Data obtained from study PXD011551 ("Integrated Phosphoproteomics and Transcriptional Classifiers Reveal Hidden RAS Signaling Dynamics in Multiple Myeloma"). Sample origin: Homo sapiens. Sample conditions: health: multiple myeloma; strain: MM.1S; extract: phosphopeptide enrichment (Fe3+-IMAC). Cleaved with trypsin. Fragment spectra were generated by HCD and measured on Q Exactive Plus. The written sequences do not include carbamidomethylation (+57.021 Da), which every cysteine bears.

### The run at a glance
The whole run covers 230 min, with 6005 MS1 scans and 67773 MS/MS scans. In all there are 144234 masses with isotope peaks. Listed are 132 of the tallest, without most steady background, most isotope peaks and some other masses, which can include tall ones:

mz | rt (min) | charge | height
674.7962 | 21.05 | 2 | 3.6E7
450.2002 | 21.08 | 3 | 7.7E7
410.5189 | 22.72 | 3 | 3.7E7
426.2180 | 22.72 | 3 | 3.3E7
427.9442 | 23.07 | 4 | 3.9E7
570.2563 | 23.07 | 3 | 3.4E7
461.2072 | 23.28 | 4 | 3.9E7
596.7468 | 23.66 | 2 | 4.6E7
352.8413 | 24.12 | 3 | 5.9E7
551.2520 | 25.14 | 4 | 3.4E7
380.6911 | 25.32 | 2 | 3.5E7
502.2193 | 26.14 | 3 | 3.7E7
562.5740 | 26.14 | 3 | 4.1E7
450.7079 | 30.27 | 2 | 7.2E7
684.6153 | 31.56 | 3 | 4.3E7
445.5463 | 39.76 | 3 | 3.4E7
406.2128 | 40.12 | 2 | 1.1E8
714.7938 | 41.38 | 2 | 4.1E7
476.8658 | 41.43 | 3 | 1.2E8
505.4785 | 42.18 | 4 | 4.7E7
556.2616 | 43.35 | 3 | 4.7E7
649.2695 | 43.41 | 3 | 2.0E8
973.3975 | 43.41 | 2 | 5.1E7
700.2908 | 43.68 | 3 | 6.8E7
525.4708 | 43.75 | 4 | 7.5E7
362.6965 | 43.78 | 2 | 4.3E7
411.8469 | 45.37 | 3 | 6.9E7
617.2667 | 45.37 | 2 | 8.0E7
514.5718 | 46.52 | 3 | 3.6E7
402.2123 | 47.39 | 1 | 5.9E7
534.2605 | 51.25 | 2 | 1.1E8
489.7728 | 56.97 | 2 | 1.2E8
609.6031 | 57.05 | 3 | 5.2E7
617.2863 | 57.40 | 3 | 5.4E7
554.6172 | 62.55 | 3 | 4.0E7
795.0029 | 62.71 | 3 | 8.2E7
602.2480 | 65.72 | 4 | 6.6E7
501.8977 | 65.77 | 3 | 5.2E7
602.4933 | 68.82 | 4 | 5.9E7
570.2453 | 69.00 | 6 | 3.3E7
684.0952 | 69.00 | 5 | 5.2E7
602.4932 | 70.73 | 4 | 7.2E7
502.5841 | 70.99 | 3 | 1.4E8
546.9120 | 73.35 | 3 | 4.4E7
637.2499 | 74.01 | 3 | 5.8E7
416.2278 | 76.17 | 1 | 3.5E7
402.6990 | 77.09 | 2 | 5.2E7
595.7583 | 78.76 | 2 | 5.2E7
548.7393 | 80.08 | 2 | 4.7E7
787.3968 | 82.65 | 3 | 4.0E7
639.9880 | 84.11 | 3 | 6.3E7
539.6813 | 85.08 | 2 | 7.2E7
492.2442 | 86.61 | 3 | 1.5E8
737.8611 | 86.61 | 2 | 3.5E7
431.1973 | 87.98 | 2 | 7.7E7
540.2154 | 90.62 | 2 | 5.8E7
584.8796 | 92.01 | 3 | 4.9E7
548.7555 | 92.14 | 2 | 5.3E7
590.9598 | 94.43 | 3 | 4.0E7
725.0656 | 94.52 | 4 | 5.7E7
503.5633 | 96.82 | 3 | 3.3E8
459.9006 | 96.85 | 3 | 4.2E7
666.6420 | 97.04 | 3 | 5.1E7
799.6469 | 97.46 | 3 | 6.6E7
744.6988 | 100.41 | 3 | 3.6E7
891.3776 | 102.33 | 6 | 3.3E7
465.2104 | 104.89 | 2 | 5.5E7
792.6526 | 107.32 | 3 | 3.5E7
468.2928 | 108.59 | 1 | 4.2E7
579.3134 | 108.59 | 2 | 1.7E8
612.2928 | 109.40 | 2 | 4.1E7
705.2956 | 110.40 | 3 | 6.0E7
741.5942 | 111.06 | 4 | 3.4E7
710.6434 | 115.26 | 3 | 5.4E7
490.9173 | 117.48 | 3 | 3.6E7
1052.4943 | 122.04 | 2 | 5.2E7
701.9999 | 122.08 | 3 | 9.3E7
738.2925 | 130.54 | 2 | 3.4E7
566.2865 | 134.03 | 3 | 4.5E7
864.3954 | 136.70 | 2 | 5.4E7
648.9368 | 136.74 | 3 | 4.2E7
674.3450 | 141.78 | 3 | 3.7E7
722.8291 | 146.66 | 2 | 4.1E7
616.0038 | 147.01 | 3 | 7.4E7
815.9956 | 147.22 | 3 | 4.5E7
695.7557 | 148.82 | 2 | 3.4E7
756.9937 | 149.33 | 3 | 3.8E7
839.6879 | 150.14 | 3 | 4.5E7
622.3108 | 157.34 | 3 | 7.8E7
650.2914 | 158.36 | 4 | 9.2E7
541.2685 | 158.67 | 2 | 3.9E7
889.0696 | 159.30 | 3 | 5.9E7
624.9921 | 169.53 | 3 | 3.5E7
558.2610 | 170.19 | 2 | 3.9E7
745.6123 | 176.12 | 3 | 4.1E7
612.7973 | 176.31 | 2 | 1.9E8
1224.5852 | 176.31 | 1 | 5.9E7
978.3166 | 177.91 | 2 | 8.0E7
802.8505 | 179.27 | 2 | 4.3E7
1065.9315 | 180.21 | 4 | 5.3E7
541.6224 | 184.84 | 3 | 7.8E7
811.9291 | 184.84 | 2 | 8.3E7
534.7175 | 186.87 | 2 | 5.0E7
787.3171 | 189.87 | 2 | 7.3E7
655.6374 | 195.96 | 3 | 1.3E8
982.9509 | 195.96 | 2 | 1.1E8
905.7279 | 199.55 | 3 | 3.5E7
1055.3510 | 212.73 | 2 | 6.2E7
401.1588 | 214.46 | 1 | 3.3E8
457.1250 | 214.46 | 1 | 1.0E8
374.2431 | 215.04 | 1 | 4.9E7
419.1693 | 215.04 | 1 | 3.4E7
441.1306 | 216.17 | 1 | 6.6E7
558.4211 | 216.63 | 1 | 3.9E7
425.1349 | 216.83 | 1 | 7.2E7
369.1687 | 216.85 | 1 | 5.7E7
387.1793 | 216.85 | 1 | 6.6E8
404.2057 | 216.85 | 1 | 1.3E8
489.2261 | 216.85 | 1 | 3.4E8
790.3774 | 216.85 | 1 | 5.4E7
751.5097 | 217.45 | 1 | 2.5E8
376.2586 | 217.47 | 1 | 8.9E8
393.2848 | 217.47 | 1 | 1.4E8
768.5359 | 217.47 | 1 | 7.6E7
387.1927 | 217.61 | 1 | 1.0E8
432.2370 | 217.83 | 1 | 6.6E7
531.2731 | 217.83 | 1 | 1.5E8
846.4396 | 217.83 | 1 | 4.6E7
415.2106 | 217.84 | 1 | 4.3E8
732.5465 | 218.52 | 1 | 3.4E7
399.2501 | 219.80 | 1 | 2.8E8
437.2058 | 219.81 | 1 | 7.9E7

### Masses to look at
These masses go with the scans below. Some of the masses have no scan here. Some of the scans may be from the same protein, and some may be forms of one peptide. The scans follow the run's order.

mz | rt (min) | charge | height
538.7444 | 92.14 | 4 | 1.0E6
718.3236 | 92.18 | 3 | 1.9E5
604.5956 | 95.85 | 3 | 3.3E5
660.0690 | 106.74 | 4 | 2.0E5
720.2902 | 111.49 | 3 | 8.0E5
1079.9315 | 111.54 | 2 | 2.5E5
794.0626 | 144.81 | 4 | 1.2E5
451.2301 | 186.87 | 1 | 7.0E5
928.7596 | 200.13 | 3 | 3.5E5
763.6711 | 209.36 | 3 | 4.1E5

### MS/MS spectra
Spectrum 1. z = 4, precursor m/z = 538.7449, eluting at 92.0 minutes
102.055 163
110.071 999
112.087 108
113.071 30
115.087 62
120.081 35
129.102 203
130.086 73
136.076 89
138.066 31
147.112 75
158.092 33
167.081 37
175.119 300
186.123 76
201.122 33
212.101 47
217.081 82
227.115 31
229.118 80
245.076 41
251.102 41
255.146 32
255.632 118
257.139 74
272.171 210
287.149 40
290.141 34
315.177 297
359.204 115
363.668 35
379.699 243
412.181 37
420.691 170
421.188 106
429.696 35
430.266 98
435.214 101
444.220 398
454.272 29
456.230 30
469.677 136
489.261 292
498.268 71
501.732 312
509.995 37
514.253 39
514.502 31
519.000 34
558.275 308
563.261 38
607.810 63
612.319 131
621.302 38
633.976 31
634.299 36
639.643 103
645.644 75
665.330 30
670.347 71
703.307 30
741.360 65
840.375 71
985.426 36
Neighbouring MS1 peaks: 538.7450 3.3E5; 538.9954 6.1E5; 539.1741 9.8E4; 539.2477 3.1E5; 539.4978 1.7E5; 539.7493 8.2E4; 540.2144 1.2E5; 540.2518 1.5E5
Ions assigned:
- y1+ +R, 175.119
- y2+ +P, 272.171
- y3+ +S, 359.204
- y6++ +GGR, 315.177
- y7++ +E, 379.699
- y8++ +E, 444.220
- y9++ +D, 501.732
- y10++ +L, 558.275
- y11++ +V, 607.810
- b7++, 469.677
- y1-NH3+, 158.092
- y2-NH3+, 255.146
- y6-NH3+, 612.319
- y7-NH3+, 741.360
- y8-H2O++, 435.214
- y9-NH3+, 985.426
- b4-H3PO4++, 255.632
- b6-H3PO4++, 363.668
- b7-H3PO4+, 840.375
- b7-H3PO4++, 420.691
- a2+, 257.139
- precursor-H3PO4++++, 514.253
- internal LD-CO, 201.122
- internal SE, 217.081
- internal LD, 229.118
- internal DE, 245.076
- imm. E, 102.055
- imm. H, 110.071
- imm. R-NH3, 112.087
- imm. F, 120.081
- precursor-H3PO4++++ isotope, 514.502
Candidate sequences: {"HFRS(ph)SENVLDEEGGRSPR": "70%", "HFRSS(ph)ENVLDEEGGRSPR": "25%"}
The doubt is over which residue is modified.
From: Microtubule-associated serine/threonine-protein kinase 3 (MAST3, O60307)

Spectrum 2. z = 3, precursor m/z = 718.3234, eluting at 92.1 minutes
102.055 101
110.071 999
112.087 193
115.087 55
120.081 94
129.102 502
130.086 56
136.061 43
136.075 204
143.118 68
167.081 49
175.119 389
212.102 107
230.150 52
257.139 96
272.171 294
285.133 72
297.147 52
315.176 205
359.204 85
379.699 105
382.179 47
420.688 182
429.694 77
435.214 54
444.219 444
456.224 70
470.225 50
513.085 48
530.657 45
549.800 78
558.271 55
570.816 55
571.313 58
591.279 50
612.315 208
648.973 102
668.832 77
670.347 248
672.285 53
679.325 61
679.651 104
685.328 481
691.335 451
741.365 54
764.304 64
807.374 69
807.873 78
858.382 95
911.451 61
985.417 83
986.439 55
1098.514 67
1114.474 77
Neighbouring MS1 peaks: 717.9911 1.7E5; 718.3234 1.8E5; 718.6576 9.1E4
Ions assigned:
- y1+ +R, 175.119
- y2+ +P, 272.171
- y3+ +S, 359.204
- y6++ +GGR, 315.176
- y7++ +E, 379.699
- y8++ +E, 444.219
- y10++ +LD, 558.271
- b2+ +HF, 285.133
- y6-NH3+, 612.315
- y7-NH3+, 741.365
- y8-H2O++, 435.214
- y9-NH3+, 985.417
- y10-NH3+, 1098.514
- y15-H3PO4++, 807.374
- b7-H3PO4++, 420.688
- b8-H3PO4++, 470.225
- a2+, 257.139
- precursor-H3PO4+++, 685.328
- imm. E, 102.055
- imm. H, 110.071
- imm. R-NH3, 112.087
- imm. F, 120.081
- y15-H3PO4++ isotope, 807.873
Candidate sequences: {"HFRSS(ph)ENVLDEEGGRSPR at M+1": "50%", "HFRS(ph)SENVLDEEGGRSPR at M+1": "45%"}
The doubt is over which residue is modified.
From: Microtubule-associated serine/threonine-protein kinase 3 (MAST3, O60307)

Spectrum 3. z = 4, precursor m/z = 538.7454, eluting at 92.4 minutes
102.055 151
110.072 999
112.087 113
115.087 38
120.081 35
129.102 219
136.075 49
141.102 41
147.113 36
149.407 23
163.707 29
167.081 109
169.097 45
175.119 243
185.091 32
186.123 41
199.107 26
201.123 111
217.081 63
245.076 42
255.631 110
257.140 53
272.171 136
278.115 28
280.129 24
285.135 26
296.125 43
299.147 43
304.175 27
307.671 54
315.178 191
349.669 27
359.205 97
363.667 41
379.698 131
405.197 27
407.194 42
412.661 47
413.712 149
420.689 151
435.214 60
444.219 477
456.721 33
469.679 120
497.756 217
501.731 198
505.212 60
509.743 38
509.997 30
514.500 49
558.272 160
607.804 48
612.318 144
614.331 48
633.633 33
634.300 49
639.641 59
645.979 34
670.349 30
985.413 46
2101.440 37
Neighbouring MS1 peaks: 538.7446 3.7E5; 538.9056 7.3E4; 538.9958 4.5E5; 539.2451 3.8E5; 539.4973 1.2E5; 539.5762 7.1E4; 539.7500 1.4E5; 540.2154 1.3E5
Ions assigned:
- y1+ +R, 175.119
- y2+ +P, 272.171
- y3+ +S, 359.205
- y6++ +GGR, 315.178
- y7++ +E, 379.698
- y8++ +E, 444.219
- y9++ +D, 501.731
- y10++ +L, 558.272
- y11++ +V, 607.804
- b2+ +HF, 285.135
- b6++, 412.661
- b7++ +N, 469.679
- y6-NH3+, 612.318
- y8-H2O++, 435.214
- b4-H3PO4++, 255.631
- b5-H3PO4++, 299.147
- b6-H3PO4++, 363.667
- b7-H3PO4++, 420.689
- a2+, 257.140
- internal SP-H2O, 167.081
- internal SP, 185.091
- internal SE, 217.081
- internal DE, 245.076
- internal FR, 304.175
- imm. E, 102.055
- imm. H, 110.072
- imm. R-NH3, 112.087
- imm. F, 120.081
Candidate sequences: {"HFRS(ph)SENVLDEEGGRSPR": "70%", "HFRSS(ph)ENVLDEEGGRSPR": "25%"}
The doubt is over which residue is modified.
From: Microtubule-associated serine/threonine-protein kinase 3 (MAST3, O60307)

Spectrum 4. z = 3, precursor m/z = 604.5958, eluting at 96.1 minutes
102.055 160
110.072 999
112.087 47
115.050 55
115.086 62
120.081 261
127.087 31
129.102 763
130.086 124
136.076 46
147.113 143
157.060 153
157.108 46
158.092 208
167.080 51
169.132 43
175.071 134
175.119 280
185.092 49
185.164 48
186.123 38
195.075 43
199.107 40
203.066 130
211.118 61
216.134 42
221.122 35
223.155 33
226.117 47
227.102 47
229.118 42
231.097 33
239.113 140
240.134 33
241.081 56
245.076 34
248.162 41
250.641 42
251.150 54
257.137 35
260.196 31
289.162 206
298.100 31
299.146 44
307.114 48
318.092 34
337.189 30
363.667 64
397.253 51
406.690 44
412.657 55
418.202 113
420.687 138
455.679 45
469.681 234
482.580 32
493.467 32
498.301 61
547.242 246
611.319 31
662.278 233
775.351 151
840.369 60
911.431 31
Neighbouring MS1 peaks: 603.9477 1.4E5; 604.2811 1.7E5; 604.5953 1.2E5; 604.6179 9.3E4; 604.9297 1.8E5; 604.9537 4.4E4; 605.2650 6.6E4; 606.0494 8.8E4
Ions assigned:
- y1+ +R, 175.119
- y3+ +GG, 289.162
- y4+ +E, 418.202
- y5+ +E, 547.242
- y6+ +D, 662.278
- y7+ +L, 775.351
- b3++ +HFR, 221.122
- b6++ +SS(ph)E, 412.657
- b7++ +N, 469.681
- y1-H2O+, 157.108
- y1-NH3+, 158.092
- b5-H3PO4++, 299.146
- b6-H3PO4++, 363.667
- b7-H3PO4+, 840.369
- b7-H3PO4++, 420.687
- a2+, 257.137
- internal GG, 115.050
- internal LD, 229.118
- internal DE, 245.076
- imm. E, 102.055
- imm. H, 110.072
- imm. R-NH3, 112.087
- imm. F, 120.081
Candidate sequences: {"HFRSS(ph)ENVLDEEGGR": "65%", "HFRS(ph)SENVLDEEGGR": "35%"}
The doubt is over which residue is modified.
From: Microtubule-associated serine/threonine-protein kinase 3 (MAST3, O60307)

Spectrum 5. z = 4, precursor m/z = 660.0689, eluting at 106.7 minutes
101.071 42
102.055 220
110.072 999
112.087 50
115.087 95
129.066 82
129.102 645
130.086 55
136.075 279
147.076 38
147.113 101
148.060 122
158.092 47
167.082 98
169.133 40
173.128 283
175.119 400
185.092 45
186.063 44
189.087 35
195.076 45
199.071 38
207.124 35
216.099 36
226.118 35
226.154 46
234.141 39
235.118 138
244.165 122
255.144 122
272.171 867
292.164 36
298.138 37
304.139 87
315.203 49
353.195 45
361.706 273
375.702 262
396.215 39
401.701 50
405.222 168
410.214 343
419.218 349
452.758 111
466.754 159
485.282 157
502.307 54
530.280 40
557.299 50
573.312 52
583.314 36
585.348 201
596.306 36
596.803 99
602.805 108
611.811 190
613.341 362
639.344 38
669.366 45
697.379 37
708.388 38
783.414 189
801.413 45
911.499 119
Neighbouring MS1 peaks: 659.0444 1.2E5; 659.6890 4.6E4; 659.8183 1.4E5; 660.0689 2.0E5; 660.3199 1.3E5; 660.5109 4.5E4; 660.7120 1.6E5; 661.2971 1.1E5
Ions assigned:
- y1+ +R, 175.119
- y2+ +P, 272.171
- b4+, 485.282
- b5+ +Q, 613.341
- b6++ +H, 375.702
- b7++ +S, 419.218
- y1-NH3+, 158.092
- y2-NH3+, 255.144
- y7-H3PO4+, 669.366
- y8-H3PO4+, 783.414
- y9-H3PO4+, 911.499
- y11-H3PO4++, 573.312
- b4-H2O++, 234.141
- b7-H2O++, 410.214
- b8-H2O++, 466.754
- a5+, 585.348
- internal PH-CO, 207.124
- internal SQ, 216.099
- internal PH, 235.118
- imm. Q, 101.071
- imm. H, 110.072
- imm. R-NH3, 112.087
- imm. Y, 136.075
Candidate sequences: {"RISQQHSIYIS(ph)PHKNGSGLT(ph)PR at M+1": "50%", "RISQQHSIYIS(ph)PHKNGS(ph)GLTPR at M+1": "30%", "RISQQHS(ph)IYISPHKNGSGLT(ph)PR at M+1": "10%", "RISQQHS(ph)IYISPHKNGS(ph)GLTPR at M+1": "5%"}
The doubt is over which residue is modified.
From: Retinoblastoma-like protein 1 (RBL1, P28749)

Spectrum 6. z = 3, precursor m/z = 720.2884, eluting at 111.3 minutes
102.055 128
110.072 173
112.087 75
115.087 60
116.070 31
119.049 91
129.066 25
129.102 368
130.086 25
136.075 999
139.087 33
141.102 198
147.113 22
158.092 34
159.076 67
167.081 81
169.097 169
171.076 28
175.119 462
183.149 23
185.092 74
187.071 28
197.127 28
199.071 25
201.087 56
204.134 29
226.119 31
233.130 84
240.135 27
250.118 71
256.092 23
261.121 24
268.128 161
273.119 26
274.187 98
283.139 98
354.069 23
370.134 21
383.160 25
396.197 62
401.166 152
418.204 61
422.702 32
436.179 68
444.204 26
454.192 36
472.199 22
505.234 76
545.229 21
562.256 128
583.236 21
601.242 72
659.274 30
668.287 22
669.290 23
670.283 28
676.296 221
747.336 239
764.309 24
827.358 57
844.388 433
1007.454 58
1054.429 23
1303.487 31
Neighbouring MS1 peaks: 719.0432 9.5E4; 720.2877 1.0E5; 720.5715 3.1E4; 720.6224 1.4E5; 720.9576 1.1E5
Ions assigned:
- y1+ +R, 175.119
- y4+ +GAD, 418.204
- y5+ +S, 505.234
- y6+ +G, 562.256
- y7+ +N, 676.296
- y8+ +A, 747.336
- y9+ +P, 844.388
- y9++, 422.702
- y10+ +Y, 1007.454
- b2+ +DA, 187.071
- b3+ +S(ph), 354.069
- y1-NH3+, 158.092
- y2-NH3+, 273.119
- y6-NH3+, 545.229
- y7-NH3+, 659.274
- y9-NH3+, 827.358
- b3-H3PO4+, 256.092
- b5-H3PO4+, 454.192
- b11-H3PO4+, 1054.429
- a2+, 159.076
- internal GA, 129.066
- internal PA-CO, 141.102
- internal PS-H2O, 167.081
- internal PA, 169.097
- internal PS, 185.092
- internal AE, 201.087
- internal YP-CO, 233.130
- internal YP, 261.121
- internal PAN, 283.139
- internal PSTD, 401.166
- internal PSTDAE, 601.242
- imm. E, 102.055
- imm. R-NH3, 112.087
- imm. Y, 136.075
Candidate sequences: {"DAS(ph)PTPSTDAEYPANGSGADR": "75%", "DASPTPS(ph)TDAEYPANGSGADR": "10%", "DASPT(ph)PSTDAEYPANGSGADR": "5%", "DASPTPST(ph)DAEYPANGSGADR": "5%"}
The doubt is over which residue is modified.
From: Cytoplasmic protein NCK2 (NCK2, O43639)

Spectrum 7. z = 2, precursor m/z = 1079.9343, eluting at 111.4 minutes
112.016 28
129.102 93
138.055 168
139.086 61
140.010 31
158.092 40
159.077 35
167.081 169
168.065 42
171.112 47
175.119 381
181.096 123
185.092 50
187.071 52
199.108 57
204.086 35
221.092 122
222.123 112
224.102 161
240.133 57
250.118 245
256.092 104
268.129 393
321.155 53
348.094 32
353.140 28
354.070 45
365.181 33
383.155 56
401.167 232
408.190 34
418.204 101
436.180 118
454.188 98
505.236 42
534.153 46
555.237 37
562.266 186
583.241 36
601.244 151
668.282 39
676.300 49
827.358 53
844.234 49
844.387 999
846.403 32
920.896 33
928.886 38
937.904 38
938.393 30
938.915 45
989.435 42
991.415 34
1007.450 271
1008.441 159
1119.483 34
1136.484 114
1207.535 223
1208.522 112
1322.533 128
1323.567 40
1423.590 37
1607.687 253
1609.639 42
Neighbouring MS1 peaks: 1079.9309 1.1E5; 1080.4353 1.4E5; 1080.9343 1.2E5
Ions assigned:
- y1+ +R, 175.119
- y4+ +GAD, 418.204
- y5+ +S, 505.236
- y6+ +G, 562.266
- y7+ +N, 676.300
- y9+ +PA, 844.387
- y10+ +Y, 1007.450
- y11+ +E, 1136.484
- y12+ +A, 1207.535
- y14+ +TD, 1423.590
- y16+ +PS, 1607.687
- b2+ +DA, 187.071
- b3+ +S(ph), 354.070
- y1-NH3+, 158.092
- y9-NH3+, 827.358
- y10-H2O+, 989.435
- y11-NH3+, 1119.483
- y19-H3PO4++, 937.904
- b3-H3PO4+, 256.092
- b4-H3PO4+, 353.140
- b5-H3PO4+, 454.188
- b5-H2O+, 534.153
- a2+, 159.077
- internal PS-H2O, 167.081
- internal PT-CO, 171.112
- internal PT-H2O, 181.096
- internal PS, 185.092
- internal PT, 199.108
- internal PSTD, 401.167
- internal PSTDAE, 601.244
Candidate sequences: {"DAS(ph)PTPSTDAEYPANGSGADR": "95%"}
From: Cytoplasmic protein NCK2 (NCK2, O43639)

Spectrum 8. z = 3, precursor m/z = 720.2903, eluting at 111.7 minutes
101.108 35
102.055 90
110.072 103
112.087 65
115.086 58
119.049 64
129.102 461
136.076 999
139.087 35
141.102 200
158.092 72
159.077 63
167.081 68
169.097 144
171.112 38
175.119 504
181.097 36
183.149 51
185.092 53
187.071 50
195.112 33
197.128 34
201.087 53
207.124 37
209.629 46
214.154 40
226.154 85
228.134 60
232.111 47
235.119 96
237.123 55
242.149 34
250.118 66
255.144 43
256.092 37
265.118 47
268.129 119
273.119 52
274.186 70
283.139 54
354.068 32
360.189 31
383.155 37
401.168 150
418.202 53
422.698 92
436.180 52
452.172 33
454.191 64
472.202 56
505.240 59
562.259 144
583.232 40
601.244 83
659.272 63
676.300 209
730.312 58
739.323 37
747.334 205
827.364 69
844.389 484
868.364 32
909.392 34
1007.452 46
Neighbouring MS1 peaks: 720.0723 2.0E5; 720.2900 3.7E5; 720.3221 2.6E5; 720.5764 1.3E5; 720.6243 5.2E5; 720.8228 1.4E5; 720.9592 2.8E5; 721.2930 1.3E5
Same neutral mass as scan 7, at another charge and at about the same time. Recurring here: that scan's b3+, y1+, y4+, y5+, y6+, y7+, y9+ and y10+.
Ions assigned:
- y1+ +R, 175.119
- y3++ +AD, 181.097
- y4+ +G, 418.202
- y5+ +S, 505.240
- y6+ +G, 562.259
- y7+ +N, 676.300
- y8+ +A, 747.334
- y9+ +P, 844.389
- y9++, 422.698
- y10+ +Y, 1007.452
- b2+ +DA, 187.071
- b3+ +S(ph), 354.068
- y1-NH3+, 158.092
- y2-NH3+, 273.119
- y7-NH3+, 659.272
- y8-NH3+, 730.312
- y9-NH3+, 827.364
- b3-H3PO4+, 256.092
- b5-H3PO4+, 454.191
- b8-H3PO4+, 739.323
- a2+, 159.077
- internal PA-CO, 141.102
- internal PS-H2O, 167.081
- internal PA, 169.097
- internal PS, 185.092
- internal AE, 201.087
- internal PAN, 283.139
- internal PSTD, 401.168
- internal PSTDA, 472.202
- internal PSTDAE, 601.244
- imm. E, 102.055
- imm. R-NH3, 112.087
- imm. Y, 136.076
Candidate sequences: {"DAS(ph)PTPSTDAEYPANGSGADR": "55%", "DASPTPS(ph)TDAEYPANGSGADR": "25%", "DASPTPST(ph)DAEYPANGSGADR": "10%", "DASPT(ph)PSTDAEYPANGSGADR": "10%"}
The doubt is over which residue is modified.
From: Cytoplasmic protein NCK2 (NCK2, O43639)

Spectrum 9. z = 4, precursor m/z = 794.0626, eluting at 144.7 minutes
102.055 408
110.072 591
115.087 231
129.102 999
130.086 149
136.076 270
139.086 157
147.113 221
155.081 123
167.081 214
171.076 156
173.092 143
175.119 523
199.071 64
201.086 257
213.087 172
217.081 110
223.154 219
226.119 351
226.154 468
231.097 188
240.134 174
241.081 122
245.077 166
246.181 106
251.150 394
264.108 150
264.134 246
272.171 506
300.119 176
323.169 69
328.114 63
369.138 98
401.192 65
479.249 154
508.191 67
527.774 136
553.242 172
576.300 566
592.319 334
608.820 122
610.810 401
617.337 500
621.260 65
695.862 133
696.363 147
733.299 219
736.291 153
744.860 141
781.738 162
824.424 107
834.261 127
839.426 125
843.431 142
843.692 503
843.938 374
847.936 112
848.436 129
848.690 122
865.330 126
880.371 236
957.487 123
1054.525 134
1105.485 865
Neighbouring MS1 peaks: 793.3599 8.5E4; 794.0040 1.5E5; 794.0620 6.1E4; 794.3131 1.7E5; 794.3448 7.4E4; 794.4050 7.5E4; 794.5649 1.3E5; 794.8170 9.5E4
Ions assigned:
- y1+ +R, 175.119
- y6+, 733.299
- y7+ +F, 880.371
- y9+ +PQ, 1105.485
- y9++, 553.242
- b2+ +HL, 251.150
- b7+, 834.261
- b6-H3PO4+, 621.260
- b7-H3PO4+, 736.291
- b8-H3PO4+, 865.330
- a2+, 223.154
- imm. E, 102.055
- imm. H, 110.072
Candidate sequences: {"HLGS(ph)EDDETNDEESSTEIPQFSSCSHR": "90%"}
From: Microtubule-associated serine/threonine-protein kinase 3 (MAST3, O60307)

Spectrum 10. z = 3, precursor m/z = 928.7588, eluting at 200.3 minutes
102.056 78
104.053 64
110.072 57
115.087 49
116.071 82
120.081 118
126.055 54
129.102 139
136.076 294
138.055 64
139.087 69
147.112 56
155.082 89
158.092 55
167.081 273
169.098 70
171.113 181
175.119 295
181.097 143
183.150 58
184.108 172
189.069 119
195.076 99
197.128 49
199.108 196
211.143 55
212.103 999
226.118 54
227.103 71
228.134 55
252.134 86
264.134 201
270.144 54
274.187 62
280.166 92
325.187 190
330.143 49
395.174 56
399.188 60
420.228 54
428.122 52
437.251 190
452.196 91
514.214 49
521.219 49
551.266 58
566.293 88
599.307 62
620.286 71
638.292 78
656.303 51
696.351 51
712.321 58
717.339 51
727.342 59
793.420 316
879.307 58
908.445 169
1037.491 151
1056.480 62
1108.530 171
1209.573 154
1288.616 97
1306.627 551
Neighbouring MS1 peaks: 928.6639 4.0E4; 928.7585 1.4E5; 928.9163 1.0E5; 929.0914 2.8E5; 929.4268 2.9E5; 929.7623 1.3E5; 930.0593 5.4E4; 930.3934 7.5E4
Ions assigned:
- y1+ +R, 175.119
- y2+ +V, 274.187
- y3+ +Y, 437.251
- y4+ +E, 566.293
- y6+ +NL, 793.420
- y7+ +D, 908.445
- y8+ +E, 1037.491
- y9+ +A, 1108.530
- y10+ +T, 1209.573
- y11+ +P, 1306.627
- b3+ +YPS(ph), 428.122
- y1-NH3+, 158.092
- y3-NH3+, 420.228
- y11-H2O+, 1288.616
- b3-H3PO4+, 330.143
- b8-H2O+, 879.307
- b11-H3PO4+, 1056.480
- internal PTA-H2O, 252.134
- internal PTA, 270.144
- internal PNL, 325.187
- internal PTAE, 399.188
- internal PTAED, 514.214
- imm. E, 102.056
- imm. M, 104.053
- imm. Y, 136.076
Candidate sequences: {"YPS(ph)PPMGSVSAPNLPTAEDNLEYVR": "99%"}
From: Crk-like protein (CRKL, P46109)

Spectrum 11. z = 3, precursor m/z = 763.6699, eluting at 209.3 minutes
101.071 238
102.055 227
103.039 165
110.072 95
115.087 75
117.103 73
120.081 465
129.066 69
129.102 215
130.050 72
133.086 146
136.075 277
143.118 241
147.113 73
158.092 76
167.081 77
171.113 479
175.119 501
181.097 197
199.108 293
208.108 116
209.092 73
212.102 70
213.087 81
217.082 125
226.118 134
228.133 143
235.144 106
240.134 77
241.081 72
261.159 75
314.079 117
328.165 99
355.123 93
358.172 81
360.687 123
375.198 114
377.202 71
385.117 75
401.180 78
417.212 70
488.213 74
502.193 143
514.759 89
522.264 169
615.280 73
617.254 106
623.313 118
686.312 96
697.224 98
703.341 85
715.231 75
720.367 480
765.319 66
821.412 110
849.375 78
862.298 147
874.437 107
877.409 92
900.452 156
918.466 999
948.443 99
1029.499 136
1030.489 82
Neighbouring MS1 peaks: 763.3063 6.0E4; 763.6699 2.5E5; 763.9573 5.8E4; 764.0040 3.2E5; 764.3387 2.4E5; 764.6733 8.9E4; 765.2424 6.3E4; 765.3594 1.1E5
Ions assigned:
- y1+ +R, 175.119
- y3+ +AE, 375.198
- y4+ +F, 522.264
- y5+ +T, 623.313
- y6+ +P, 720.367
- y6++, 360.687
- y7+ +T, 821.412
- y8+ +P, 918.466
- y1-NH3+, 158.092
- y3-NH3+, 358.172
- y6-NH3+, 703.341
- y8-H2O+, 900.452
- y9-NH3+, 1029.499
- y9-H2O++, 514.759
- b6-H3PO4+, 715.231
- b7-H3PO4+, 862.298
- a2+, 235.144
- internal AV-CO, 143.118
- internal AV, 171.113
- internal PT-H2O, 181.097
- internal PT, 199.108
- internal SE, 217.082
- internal QP, 226.118
- internal VQ, 228.133
- internal FL, 261.159
- internal PTFA, 417.212
- imm. Q, 101.071
- imm. E, 102.055
- imm. F, 120.081
- imm. Y, 136.075
Candidate sequences: {"VYS(ph)S(ph)SEFLAVQPTPTFAER": "25%", "VYSS(ph)S(ph)EFLAVQPTPTFAER": "25%", "VYS(ph)SS(ph)EFLAVQPTPTFAER": "25%", "VY(ph)SSS(ph)EFLAVQPTPTFAER": "10%", "anything else": "15%"}
The doubt is over which residue is modified.
From: Microtubule-associated serine/threonine-protein kinase 3 (MAST3, O60307)

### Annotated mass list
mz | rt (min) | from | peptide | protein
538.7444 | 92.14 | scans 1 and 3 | HFRS(ph)SENVLDEEGGRSPR (site uncertain) | MAST3
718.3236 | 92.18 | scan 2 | HFRSS(ph)ENVLDEEGGRSPR at M+1 (site uncertain) | MAST3
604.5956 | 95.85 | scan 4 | HFRSS(ph)ENVLDEEGGR (site uncertain) | MAST3
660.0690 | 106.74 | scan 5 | RISQQHSIYIS(ph)PHKNGSGLT(ph)PR at M+1 (site uncertain) | RBL1
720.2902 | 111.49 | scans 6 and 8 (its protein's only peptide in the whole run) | DAS(ph)PTPSTDAEYPANGSGADR (site uncertain) | NCK2 (rests on one peptide)
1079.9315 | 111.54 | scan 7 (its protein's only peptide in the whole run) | DAS(ph)PTPSTDAEYPANGSGADR | NCK2 (rests on one peptide)
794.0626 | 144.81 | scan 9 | HLGS(ph)EDDETNDEESSTEIPQFSSCSHR | MAST3
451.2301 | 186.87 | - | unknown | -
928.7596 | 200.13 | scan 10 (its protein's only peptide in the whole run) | YPS(ph)PPMGSVSAPNLPTAEDNLEYVR | CRKL (rests on one peptide)
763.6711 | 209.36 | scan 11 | VYS(ph)S(ph)SEFLAVQPTPTFAER (site uncertain) | MAST3

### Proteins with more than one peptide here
- Scans 1, 2, 3, 4, 9 and 11: 4 peptides of Microtubule-associated serine/threonine-protein kinase 3 (MAST3, O60307). These scans cover residues 131-148, 677-703 and 707-725 of its 1309 residues.